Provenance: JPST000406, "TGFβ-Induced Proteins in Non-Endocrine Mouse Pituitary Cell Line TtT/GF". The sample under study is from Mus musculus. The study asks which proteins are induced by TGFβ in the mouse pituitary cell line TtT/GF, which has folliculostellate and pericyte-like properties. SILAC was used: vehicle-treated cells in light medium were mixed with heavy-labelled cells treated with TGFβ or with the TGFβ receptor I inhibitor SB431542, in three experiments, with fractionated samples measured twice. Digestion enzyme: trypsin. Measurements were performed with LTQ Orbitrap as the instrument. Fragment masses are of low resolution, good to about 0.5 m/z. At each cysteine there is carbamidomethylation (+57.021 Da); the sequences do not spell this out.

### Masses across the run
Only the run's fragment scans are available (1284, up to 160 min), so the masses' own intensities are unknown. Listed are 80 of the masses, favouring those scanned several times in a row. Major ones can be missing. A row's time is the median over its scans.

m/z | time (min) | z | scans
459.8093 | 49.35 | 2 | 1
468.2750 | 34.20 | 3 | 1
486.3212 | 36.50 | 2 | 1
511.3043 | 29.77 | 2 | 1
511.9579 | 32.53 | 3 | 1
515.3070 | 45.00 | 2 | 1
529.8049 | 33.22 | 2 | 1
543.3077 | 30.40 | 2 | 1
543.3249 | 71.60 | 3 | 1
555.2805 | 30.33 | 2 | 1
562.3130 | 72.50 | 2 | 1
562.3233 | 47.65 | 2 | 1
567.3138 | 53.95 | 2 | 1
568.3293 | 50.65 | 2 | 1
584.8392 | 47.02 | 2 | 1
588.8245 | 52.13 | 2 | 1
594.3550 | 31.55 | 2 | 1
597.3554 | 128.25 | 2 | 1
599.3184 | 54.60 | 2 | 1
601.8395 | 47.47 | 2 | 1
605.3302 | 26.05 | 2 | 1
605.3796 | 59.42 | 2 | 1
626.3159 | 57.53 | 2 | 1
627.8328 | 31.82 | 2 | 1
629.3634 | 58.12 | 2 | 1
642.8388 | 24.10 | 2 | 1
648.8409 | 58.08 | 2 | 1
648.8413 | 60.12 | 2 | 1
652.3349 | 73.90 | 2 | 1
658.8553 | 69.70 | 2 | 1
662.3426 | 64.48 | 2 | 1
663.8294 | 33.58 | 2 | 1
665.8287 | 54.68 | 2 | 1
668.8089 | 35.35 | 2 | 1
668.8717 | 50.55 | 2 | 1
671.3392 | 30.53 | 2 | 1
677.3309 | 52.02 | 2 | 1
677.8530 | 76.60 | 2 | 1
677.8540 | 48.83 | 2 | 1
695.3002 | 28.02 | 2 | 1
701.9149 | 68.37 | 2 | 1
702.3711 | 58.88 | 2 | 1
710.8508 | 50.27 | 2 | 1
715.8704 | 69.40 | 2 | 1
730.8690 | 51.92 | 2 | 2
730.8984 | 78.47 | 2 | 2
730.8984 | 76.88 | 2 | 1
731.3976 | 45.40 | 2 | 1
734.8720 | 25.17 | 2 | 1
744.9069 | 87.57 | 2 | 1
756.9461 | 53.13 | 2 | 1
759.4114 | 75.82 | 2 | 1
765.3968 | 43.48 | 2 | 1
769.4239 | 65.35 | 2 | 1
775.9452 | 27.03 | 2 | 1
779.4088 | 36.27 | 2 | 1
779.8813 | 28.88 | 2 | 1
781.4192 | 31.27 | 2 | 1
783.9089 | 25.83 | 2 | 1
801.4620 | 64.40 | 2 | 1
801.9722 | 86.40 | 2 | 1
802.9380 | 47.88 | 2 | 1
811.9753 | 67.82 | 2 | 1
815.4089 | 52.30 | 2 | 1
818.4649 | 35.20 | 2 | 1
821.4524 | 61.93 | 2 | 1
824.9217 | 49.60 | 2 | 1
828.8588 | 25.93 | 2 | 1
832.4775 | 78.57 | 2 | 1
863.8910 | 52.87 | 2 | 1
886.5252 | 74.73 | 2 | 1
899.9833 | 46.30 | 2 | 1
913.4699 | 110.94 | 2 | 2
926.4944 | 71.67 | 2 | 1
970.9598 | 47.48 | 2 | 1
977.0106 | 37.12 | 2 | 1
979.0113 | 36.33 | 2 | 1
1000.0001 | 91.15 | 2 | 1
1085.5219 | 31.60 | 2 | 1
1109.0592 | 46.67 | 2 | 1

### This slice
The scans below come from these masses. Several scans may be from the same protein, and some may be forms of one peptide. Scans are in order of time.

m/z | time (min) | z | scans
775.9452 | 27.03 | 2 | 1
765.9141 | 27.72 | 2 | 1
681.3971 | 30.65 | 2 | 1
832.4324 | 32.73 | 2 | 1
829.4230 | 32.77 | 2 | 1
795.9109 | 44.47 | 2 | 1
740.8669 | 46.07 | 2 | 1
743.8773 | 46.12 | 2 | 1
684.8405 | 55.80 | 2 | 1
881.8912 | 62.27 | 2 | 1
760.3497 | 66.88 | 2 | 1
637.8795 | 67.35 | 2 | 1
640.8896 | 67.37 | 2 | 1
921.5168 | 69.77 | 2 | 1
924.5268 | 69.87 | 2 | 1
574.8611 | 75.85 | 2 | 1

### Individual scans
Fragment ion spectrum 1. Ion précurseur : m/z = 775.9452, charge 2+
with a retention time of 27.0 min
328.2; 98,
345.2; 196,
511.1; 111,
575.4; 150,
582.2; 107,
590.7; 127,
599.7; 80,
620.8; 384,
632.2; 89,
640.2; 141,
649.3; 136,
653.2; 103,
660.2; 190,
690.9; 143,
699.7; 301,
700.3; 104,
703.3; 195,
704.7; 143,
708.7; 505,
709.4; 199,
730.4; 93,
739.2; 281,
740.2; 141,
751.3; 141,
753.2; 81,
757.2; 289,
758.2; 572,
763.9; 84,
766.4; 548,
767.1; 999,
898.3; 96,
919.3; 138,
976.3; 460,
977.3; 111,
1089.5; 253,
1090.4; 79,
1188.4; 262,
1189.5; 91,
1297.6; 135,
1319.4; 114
Peptide: K[+6.0201]PMVLGHEAAGTVTK[+6.0201]
Probability correct: 99%
Peak identities: y5 = 511.1, y6 = 582.2, y7 = 653.2, y9 = 919.3, y10 = 976.3, y11 = 1089.5, y13++ = 660.2, y14++ = 708.7, b5 = 575.4, b6 = 632.2, b8 = 898.3, b12++ = 599.7, b13 = 1297.6, b13++ = 649.3, b3-H2O = 345.2, b7-H2O = 751.3, b14++ or y14-H2O++ = 699.7, precursor-H2O++ = 767.1, y10 iso1 = 977.3, y11 iso1 = 1090.4

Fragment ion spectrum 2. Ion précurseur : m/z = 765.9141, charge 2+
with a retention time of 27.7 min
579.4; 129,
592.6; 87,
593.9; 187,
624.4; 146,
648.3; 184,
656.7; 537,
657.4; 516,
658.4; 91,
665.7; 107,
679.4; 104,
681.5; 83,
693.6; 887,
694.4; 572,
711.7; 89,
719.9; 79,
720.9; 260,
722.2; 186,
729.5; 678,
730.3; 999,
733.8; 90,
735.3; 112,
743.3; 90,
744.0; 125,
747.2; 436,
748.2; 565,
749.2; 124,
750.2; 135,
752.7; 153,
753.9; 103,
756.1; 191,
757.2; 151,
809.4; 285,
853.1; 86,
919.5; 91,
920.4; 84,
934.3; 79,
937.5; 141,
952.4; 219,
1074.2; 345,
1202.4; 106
Peptide: TVQQHQMVNQALK[+6.0201]
Probability correct: 99%
Peak identities: y5 = 579.4, y7 = 809.4, y8 = 937.5, b6 = 722.2, b8 = 952.4, b8-H2O = 934.3

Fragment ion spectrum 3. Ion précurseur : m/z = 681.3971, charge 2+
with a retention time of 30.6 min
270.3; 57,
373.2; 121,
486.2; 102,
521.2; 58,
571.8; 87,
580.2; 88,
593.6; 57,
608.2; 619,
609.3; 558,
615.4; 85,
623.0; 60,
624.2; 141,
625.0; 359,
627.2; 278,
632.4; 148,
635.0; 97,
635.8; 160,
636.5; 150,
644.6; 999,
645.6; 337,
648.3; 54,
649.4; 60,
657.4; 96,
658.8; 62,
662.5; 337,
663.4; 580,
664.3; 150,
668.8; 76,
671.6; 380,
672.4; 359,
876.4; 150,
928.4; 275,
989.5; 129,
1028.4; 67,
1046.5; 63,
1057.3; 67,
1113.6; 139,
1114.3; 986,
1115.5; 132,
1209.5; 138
Peptide: LK[+6.0201]GESQQVLGYK[+6.0201]
Probability correct: 99%
Peak identities: y3 = 373.2, y4 = 486.2, y8 = 928.4, y9 = 1057.3, y10 = 1114.3, y11++ = 625.0, b5 = 521.2, b6 = 649.4, b8 = 876.4, b9 = 989.5, b10 = 1046.5, b11 = 1209.5, b6-NH3 = 632.4, b10-H2O = 1028.4, precursor-H2O++ = 672.4, y10 iso1 = 1115.5

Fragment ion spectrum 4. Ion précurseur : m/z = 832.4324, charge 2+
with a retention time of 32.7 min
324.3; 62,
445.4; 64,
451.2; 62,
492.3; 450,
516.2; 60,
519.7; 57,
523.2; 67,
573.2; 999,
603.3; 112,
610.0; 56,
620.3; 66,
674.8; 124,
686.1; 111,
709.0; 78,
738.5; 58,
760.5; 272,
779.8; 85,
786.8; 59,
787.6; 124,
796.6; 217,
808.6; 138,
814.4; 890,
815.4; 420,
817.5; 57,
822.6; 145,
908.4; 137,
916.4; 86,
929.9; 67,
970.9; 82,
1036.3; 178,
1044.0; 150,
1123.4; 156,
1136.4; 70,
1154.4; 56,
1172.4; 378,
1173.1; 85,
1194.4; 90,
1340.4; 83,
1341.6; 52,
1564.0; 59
Peptide: ALLATASQCQQPAGNK[+6.0201]
Probability correct: 99%
Peak identities: y5 = 492.3, y6 = 620.3, y8 = 908.4, y9 = 1036.3, y10 = 1123.4, y11 = 1194.4, y15++ = 796.6, b9 = 916.4, b11 = 1172.4, b13 = 1340.4, y6-NH3 = 603.3, y13-H2O++ = 674.8, b6-H2O = 523.2, b8-H2O = 738.5, b11-H2O = 1154.4, b13 iso1 = 1341.6

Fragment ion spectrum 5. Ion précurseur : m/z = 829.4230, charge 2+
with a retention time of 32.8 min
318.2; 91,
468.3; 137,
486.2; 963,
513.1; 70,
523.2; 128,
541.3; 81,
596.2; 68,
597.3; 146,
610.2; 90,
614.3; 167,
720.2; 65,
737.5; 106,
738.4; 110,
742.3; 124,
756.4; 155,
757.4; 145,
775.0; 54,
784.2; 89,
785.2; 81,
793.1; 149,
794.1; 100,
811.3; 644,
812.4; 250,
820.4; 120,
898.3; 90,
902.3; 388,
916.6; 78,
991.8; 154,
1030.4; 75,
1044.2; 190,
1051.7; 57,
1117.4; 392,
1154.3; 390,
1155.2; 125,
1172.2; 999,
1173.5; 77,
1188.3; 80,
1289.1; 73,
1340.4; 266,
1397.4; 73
Compared with scan 4, this peptide measures about 6.02 Da lighter. Moved by the same mass: that scan's y5 to 486.2, y6 to 614.3, y8 to 902.3, y9 to 1030.4, y10 to 1117.4.
Peptide: ALLATASQCQQPAGNK
Probability correct: 99%
Peak identities: y3 = 318.2, y5 = 486.2, y6 = 614.3, y7 = 742.3, y8 = 902.3, y9 = 1030.4, y10 = 1117.4, y14++ = 737.5, b6 = 541.3, b8 = 756.4, b14 = 1397.4, y5-H2O = 468.3, y6-H2O = 596.2, y6-NH3 = 597.3, b6-H2O = 523.2, b7-H2O = 610.2, b8-H2O = 738.4, b9-H2O = 898.3, precursor-H2O++ = 820.4

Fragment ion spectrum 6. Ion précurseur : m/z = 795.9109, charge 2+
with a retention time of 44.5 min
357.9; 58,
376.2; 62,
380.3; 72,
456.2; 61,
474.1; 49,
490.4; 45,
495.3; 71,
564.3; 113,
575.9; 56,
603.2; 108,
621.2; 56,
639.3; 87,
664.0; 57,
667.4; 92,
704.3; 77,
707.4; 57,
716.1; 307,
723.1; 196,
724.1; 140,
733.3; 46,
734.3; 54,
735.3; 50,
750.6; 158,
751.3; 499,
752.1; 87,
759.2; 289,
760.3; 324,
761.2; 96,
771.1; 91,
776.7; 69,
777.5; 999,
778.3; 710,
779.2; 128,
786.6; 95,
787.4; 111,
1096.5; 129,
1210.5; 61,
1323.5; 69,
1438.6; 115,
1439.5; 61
Peptide: R[+6.0201]NQSFCPTVNLDK[+6.0201]
Probability correct: 65%
Peak identities: y4 = 495.3, b5 = 639.3, b9 = 1096.5, b10 = 1210.5, b11 = 1323.5, b12 = 1438.6, b4-H2O = 474.1, b5-H2O = 621.2, precursor-H2O++ = 786.6, b12 iso1 = 1439.5

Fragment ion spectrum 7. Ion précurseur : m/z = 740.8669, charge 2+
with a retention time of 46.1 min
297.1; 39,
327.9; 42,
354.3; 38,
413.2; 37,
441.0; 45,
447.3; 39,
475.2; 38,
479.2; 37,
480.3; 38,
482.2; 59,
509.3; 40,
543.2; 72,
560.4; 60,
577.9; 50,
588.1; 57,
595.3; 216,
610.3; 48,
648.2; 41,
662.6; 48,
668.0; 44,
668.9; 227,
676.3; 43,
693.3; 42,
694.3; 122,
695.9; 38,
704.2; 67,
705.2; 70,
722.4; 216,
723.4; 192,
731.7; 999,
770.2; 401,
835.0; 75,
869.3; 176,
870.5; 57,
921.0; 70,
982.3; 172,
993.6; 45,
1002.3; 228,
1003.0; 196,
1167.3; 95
Peptide: QGQGQLVTCSGAFK
Probability correct: 99%
Peak identities: y5 = 509.3, y6 = 668.9, y7 = 770.2, y8 = 869.3, y9 = 982.3, y11 = 1167.3, y12++ = 648.2, b6-NH3 = 595.3, b7-H2O = 693.3, b7-NH3 = 694.3, precursor-H2O++ = 731.7, y8 iso1 = 870.5

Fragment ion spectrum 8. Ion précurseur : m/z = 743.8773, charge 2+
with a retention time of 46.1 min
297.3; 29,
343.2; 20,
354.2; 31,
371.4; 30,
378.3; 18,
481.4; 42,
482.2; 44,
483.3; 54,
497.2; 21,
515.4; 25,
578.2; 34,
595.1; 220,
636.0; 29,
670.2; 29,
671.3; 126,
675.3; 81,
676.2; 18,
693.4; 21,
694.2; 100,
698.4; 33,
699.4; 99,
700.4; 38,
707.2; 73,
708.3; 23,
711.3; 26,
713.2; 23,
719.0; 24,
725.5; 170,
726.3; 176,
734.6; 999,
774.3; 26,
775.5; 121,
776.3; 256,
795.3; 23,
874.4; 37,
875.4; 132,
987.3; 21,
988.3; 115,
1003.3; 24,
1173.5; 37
Compared with scan 7, the neutral mass is about 6.02 Da heavier. Moved by the same mass: scan 7's y5 to 515.4, y6 to 675.3, y7 to 776.3, y8 to 875.4, y9 to 988.3.
Peptide: QGQGQLVTCSGAFK[+6.0201]
Probability correct: 99%
Peak identities: y5 = 515.4, y6 = 675.3, y7 = 776.3, y8 = 875.4, y9 = 988.3, y11 = 1173.5, b7 = 711.3, y5-H2O = 497.2, b5-NH3 = 482.2, b6-NH3 = 595.1, b7-H2O = 693.4, b7-NH3 = 694.2, b8-NH3 = 795.3, precursor-H2O++ = 734.6, y6 iso1 = 676.2

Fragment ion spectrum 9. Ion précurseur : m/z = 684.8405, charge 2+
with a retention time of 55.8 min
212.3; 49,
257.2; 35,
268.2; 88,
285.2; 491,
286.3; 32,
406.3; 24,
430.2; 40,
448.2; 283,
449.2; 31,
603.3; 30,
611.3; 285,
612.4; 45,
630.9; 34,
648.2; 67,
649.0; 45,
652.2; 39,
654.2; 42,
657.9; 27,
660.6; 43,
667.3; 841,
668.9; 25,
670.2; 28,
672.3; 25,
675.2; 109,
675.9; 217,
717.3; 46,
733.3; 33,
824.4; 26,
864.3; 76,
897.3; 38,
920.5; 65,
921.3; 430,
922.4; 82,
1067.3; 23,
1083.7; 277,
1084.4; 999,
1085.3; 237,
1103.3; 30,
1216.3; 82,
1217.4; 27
Peptide: FHYGFNSSYLK[+6.0201]
Probability correct: 99%
Peak identities: y5 = 603.3, y6 = 717.3, y7 = 864.3, y8 = 921.3, y9 = 1084.4, y10++ = 611.3, b2 = 285.2, b3 = 448.2, b5 = 652.2, b9 = 1103.3, b10 = 1216.3, y9-NH3 = 1067.3, b3-H2O = 430.2, a2 = 257.2, precursor-H2O++ = 675.9, b3 iso1 = 449.2, b10 iso1 = 1217.4

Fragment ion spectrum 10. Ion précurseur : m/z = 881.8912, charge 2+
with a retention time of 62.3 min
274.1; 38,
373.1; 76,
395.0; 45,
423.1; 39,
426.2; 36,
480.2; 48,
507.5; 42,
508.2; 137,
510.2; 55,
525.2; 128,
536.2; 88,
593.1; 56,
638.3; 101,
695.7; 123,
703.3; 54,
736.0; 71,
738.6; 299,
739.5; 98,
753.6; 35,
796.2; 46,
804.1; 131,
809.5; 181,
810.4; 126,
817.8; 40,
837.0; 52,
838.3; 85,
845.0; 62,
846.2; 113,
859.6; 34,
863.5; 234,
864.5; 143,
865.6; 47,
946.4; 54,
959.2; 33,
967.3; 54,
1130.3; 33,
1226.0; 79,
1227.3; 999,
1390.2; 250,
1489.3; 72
Peptide: LCVYPYYTTTCCR[+6.0201]
Probability correct: 99%
Peak identities: y5 = 703.3, y6 = 804.1, y7 = 967.3, y8 = 1130.3, y9 = 1227.3, y10 = 1390.2, y10++ = 695.7, b2 = 274.1, b3 = 373.1, b4 = 536.2, b6 = 796.2, b7 = 959.2, a4 = 508.2

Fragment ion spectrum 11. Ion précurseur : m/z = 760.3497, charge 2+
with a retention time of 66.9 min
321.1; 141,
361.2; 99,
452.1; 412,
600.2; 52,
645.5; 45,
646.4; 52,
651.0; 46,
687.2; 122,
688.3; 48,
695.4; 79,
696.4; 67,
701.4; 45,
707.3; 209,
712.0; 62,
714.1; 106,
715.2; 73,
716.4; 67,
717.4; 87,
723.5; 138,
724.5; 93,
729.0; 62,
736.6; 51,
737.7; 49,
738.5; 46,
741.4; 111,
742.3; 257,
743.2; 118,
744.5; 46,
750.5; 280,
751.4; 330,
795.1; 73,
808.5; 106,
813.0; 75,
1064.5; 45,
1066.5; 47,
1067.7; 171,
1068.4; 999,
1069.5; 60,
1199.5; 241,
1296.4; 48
Peptide: CCMPYTPICIAK[+6.0201]
Probability correct: 80%
Peak identities: y6 = 707.3, y7 = 808.5, y9 = 1068.4, y10 = 1199.5, y10++ = 600.2, b2 = 321.1, b3 = 452.1, b5 = 712.0, b6 = 813.0, b10 = 1296.4, b6-H2O = 795.1, precursor-H2O++ = 751.4, y9 iso1 = 1069.5

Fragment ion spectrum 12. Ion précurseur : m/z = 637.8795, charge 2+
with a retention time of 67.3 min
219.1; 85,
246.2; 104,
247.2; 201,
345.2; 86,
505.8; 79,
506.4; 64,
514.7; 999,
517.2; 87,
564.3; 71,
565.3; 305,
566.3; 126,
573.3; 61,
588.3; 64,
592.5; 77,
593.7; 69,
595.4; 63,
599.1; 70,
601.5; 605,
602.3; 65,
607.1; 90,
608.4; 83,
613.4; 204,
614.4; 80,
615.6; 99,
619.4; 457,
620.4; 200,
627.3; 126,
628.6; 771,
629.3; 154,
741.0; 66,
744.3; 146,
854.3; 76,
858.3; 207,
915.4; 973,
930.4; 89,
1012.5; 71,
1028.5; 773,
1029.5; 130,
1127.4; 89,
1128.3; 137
Peptide: VFIGNLNTAVVK
Probability correct: 99%
Peak identities: y2 = 246.2, y3 = 345.2, y5 = 517.2, y7 = 744.3, y8 = 858.3, y9 = 915.4, y10 = 1028.5, y10++ = 514.7, y11++ = 588.3, b2 = 247.2, b9 = 930.4, b10 = 1029.5, y10-H2O++ = 505.8, b6-NH3 = 627.3, b10-NH3 = 1012.5, a2 = 219.1, precursor-H2O++ = 628.6

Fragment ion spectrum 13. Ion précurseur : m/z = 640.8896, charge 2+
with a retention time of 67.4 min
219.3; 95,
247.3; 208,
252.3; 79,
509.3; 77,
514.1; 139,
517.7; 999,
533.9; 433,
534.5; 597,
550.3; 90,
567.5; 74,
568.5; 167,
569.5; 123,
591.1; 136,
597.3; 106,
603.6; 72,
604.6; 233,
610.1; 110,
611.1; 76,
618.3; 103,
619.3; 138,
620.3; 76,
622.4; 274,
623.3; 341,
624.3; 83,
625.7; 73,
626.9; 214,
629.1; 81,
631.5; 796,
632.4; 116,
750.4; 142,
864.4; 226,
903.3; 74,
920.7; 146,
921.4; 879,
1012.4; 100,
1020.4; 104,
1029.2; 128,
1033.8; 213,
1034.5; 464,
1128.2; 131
Against scan 12, the neutral mass is about 6.02 Da heavier. Shared peaks include that scan's b10. Shifted by that mass: scan 12's y2 to 252.3, y7 to 750.4, y8 to 864.4, y9 to 921.4, y10 to 1034.5.
Peptide: VFIGNLNTAVVK[+6.0201]
Probability correct: 99%
Peak identities: y2 = 252.3, y7 = 750.4, y8 = 864.4, y9 = 921.4, y10 = 1034.5, y10++ = 517.7, y11++ = 591.1, b10 = 1029.2, y6-H2O = 619.3, y9-H2O = 903.3, b5-NH3 = 514.1, b10-NH3 = 1012.4, precursor-H2O++ = 631.5

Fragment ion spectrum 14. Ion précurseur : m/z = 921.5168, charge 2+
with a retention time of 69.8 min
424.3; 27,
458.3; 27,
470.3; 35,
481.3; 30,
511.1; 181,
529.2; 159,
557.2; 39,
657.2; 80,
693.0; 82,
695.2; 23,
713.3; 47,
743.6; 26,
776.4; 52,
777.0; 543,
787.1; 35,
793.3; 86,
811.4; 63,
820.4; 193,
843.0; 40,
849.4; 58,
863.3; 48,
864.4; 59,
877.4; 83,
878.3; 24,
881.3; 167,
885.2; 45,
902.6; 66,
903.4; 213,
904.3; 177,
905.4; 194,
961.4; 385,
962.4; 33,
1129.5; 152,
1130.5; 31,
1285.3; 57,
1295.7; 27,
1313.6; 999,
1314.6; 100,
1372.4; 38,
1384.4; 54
Peptide: MASPAAPSPAPPPISPIIK
Probability correct: 99%
Peak identities: y4 = 470.3, y5 = 557.2, y8 = 864.4, y9 = 961.4, y9++ = 481.3, y11 = 1129.5, y13 = 1313.6, y13++ = 657.2, y14++ = 693.0, y16++ = 777.0, y17++ = 820.4, b5 = 458.3, b6 = 529.2, b8 = 713.3, b10 = 881.3, b14 = 1285.3, b15 = 1372.4, y13-H2O = 1295.7, b6-H2O = 511.1, b8-H2O = 695.2, b10-H2O = 863.3, y9 iso1 = 962.4, y11 iso1 = 1130.5, y13 iso1 = 1314.6

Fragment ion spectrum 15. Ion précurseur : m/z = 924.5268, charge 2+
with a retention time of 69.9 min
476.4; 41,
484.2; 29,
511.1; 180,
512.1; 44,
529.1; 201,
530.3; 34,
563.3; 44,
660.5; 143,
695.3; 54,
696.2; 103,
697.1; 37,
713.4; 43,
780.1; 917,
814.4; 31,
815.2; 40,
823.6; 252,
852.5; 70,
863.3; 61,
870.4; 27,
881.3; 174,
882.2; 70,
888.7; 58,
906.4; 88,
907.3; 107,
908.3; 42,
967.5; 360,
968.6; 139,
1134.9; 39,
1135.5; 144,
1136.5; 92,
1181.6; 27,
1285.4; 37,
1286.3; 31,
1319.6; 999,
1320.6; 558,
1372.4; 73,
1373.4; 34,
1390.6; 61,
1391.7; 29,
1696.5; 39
Compared with scan 14, this peptide measures about 6.02 Da heavier. The peaks in common include that scan's b6, b8, b10, b14 and b15. Shifted by that mass, divided by the ion's charge: that scan's y4 to 476.4, y5 to 563.3, y8 to 870.4, y9 to 967.5, y9++ to 484.2.
Peptide: MASPAAPSPAPPPISPIIK[+6.0201]
Probability correct: 99%
Peak identities: y4 = 476.4, y5 = 563.3, y8 = 870.4, y9 = 967.5, y9++ = 484.2, y11 = 1135.5, y13 = 1319.6, y13++ = 660.5, y14 = 1390.6, y16++ = 780.1, y17++ = 823.6, b6 = 529.1, b8 = 713.4, b10 = 881.3, b14 = 1285.4, b15 = 1372.4, y8-H2O = 852.5, y17-H2O++ = 814.4, b6-H2O = 511.1, b8-H2O = 695.3, b10-H2O = 863.3, y14++ or b8-NH3 = 696.2, b6-H2O iso1 = 512.1, b6 iso1 = 530.3, b10 iso1 = 882.2, y9 iso1 = 968.6, y11 iso1 = 1136.5, b14 iso1 = 1286.3, y13 iso1 = 1320.6, b15 iso1 = 1373.4, y14 iso1 = 1391.7

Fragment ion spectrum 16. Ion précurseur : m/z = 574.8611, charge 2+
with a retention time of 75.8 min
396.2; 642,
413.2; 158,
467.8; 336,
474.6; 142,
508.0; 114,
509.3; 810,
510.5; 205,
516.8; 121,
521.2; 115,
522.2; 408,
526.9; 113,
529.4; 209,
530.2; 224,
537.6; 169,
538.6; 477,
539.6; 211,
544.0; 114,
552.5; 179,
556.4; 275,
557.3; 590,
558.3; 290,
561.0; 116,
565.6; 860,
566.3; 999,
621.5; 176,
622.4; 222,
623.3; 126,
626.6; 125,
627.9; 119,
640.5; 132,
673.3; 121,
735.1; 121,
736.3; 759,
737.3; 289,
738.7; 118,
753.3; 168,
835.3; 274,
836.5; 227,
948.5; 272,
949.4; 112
Peptide: unidentified

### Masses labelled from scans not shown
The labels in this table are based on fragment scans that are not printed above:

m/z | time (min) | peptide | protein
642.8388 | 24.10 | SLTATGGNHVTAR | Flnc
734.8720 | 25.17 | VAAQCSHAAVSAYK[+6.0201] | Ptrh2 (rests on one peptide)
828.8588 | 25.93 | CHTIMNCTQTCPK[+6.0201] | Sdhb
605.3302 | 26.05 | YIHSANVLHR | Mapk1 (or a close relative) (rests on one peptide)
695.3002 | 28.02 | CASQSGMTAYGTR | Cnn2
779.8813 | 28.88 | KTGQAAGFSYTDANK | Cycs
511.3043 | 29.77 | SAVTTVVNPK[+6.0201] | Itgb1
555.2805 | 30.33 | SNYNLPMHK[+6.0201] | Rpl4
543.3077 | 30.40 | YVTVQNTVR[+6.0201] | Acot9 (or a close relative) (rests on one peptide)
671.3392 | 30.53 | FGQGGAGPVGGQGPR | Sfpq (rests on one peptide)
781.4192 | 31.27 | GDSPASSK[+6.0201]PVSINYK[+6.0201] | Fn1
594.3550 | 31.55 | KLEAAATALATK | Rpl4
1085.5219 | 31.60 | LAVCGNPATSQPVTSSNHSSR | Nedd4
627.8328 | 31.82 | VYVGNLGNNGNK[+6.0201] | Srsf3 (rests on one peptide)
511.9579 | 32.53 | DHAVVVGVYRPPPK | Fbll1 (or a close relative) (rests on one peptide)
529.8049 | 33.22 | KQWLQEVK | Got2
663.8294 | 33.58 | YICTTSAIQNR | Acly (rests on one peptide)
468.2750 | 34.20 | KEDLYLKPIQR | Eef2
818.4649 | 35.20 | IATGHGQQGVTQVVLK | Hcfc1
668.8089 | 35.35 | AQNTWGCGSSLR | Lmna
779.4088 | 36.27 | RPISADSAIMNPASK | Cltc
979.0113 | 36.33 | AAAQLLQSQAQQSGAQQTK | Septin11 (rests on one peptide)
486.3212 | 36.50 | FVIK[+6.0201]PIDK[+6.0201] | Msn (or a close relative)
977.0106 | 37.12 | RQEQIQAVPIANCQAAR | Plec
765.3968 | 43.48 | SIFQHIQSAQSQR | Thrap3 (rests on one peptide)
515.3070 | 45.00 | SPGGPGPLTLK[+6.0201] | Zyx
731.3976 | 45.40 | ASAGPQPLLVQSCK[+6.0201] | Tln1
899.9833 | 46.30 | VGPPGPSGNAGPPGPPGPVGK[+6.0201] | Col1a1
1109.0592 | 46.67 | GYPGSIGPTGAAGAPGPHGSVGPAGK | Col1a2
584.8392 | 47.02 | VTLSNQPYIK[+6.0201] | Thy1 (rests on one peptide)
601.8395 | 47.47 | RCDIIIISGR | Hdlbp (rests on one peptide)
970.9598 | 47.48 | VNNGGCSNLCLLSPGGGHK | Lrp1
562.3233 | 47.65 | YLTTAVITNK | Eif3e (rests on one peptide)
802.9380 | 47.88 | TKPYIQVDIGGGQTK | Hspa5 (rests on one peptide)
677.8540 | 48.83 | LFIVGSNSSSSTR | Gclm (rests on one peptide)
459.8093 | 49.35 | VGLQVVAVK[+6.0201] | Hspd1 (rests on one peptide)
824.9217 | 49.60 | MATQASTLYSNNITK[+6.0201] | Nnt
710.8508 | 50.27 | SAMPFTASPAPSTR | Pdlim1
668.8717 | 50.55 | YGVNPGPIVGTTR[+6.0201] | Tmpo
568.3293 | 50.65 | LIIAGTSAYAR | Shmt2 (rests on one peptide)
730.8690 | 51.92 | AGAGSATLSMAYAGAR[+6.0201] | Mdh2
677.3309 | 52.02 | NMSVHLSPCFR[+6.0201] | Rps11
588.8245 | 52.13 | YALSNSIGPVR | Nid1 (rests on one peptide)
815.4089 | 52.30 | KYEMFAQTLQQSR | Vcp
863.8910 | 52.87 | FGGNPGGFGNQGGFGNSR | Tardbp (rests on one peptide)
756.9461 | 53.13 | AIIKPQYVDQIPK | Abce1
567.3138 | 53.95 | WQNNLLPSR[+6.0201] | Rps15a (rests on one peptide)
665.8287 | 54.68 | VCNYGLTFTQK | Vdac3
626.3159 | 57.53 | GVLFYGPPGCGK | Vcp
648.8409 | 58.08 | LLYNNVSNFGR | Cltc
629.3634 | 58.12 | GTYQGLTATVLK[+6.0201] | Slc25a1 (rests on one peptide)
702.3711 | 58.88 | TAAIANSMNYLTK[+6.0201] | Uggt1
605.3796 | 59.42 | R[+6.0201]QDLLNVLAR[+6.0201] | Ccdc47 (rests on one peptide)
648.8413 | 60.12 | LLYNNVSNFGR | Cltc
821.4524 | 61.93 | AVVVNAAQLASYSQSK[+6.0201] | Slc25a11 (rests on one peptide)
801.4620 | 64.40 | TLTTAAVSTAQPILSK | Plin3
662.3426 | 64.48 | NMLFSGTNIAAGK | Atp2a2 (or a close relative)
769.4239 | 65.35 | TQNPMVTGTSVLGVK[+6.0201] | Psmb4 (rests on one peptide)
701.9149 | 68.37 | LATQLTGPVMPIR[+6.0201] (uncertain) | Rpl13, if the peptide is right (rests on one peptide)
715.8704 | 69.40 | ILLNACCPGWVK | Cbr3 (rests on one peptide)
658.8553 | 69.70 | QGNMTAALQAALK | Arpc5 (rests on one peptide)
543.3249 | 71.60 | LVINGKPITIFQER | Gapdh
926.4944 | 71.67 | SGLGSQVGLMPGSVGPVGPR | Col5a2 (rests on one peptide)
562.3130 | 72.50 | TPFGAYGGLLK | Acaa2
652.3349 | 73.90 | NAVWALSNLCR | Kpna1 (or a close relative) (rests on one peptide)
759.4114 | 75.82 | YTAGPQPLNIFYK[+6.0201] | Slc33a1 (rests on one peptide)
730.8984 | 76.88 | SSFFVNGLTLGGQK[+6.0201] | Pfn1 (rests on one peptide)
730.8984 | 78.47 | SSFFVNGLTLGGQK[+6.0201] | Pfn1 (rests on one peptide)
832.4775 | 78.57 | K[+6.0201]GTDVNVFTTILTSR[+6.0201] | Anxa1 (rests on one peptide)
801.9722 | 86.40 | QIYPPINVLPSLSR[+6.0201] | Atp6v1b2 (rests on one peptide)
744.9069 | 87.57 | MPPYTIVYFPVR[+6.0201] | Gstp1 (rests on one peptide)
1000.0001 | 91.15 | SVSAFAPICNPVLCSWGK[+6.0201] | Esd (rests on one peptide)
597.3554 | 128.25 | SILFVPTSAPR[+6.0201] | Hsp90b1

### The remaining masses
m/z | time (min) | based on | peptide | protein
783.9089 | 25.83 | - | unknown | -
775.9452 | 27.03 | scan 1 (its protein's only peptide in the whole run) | K[+6.0201]PMVLGHEAAGTVTK[+6.0201] | Sord (rests on one peptide)
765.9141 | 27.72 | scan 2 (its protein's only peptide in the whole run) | TVQQHQMVNQALK[+6.0201] | Bola3 (rests on one peptide)
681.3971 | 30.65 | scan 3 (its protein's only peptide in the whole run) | LK[+6.0201]GESQQVLGYK[+6.0201] | Utrn (rests on one peptide)
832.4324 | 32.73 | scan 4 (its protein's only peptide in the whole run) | ALLATASQCQQPAGNK[+6.0201] | Cap1 (rests on one peptide)
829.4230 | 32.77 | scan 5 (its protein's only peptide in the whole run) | ALLATASQCQQPAGNK | Cap1 (rests on one peptide)
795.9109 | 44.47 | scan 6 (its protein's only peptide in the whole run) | R[+6.0201]NQSFCPTVNLDK[+6.0201] (uncertain) | Rpl27a, if the peptide is right (rests on one peptide)
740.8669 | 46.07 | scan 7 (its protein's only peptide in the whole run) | QGQGQLVTCSGAFK | Ddb1 (rests on one peptide)
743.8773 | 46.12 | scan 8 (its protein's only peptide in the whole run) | QGQGQLVTCSGAFK[+6.0201] | Ddb1 (rests on one peptide)
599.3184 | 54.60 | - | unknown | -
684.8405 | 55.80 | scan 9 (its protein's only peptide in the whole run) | FHYGFNSSYLK[+6.0201] | Ephx1 (rests on one peptide)
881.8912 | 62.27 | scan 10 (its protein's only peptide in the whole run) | LCVYPYYTTTCCR[+6.0201] | Adamtsl4 (rests on one peptide)
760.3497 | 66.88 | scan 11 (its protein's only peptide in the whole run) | CCMPYTPICIAK[+6.0201] (uncertain) | Xpnpep1, if the peptide is right (rests on one peptide)
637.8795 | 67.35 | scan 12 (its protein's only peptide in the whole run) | VFIGNLNTAVVK | Raly (rests on one peptide)
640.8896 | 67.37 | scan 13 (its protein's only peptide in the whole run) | VFIGNLNTAVVK[+6.0201] | Raly (rests on one peptide)
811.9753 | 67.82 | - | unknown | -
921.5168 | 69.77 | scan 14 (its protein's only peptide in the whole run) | MASPAAPSPAPPPISPIIK | Cdc42ep1 (rests on one peptide)
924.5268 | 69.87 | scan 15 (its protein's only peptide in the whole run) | MASPAAPSPAPPPISPIIK[+6.0201] | Cdc42ep1 (rests on one peptide)
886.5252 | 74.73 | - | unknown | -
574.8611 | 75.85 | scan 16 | unknown | -
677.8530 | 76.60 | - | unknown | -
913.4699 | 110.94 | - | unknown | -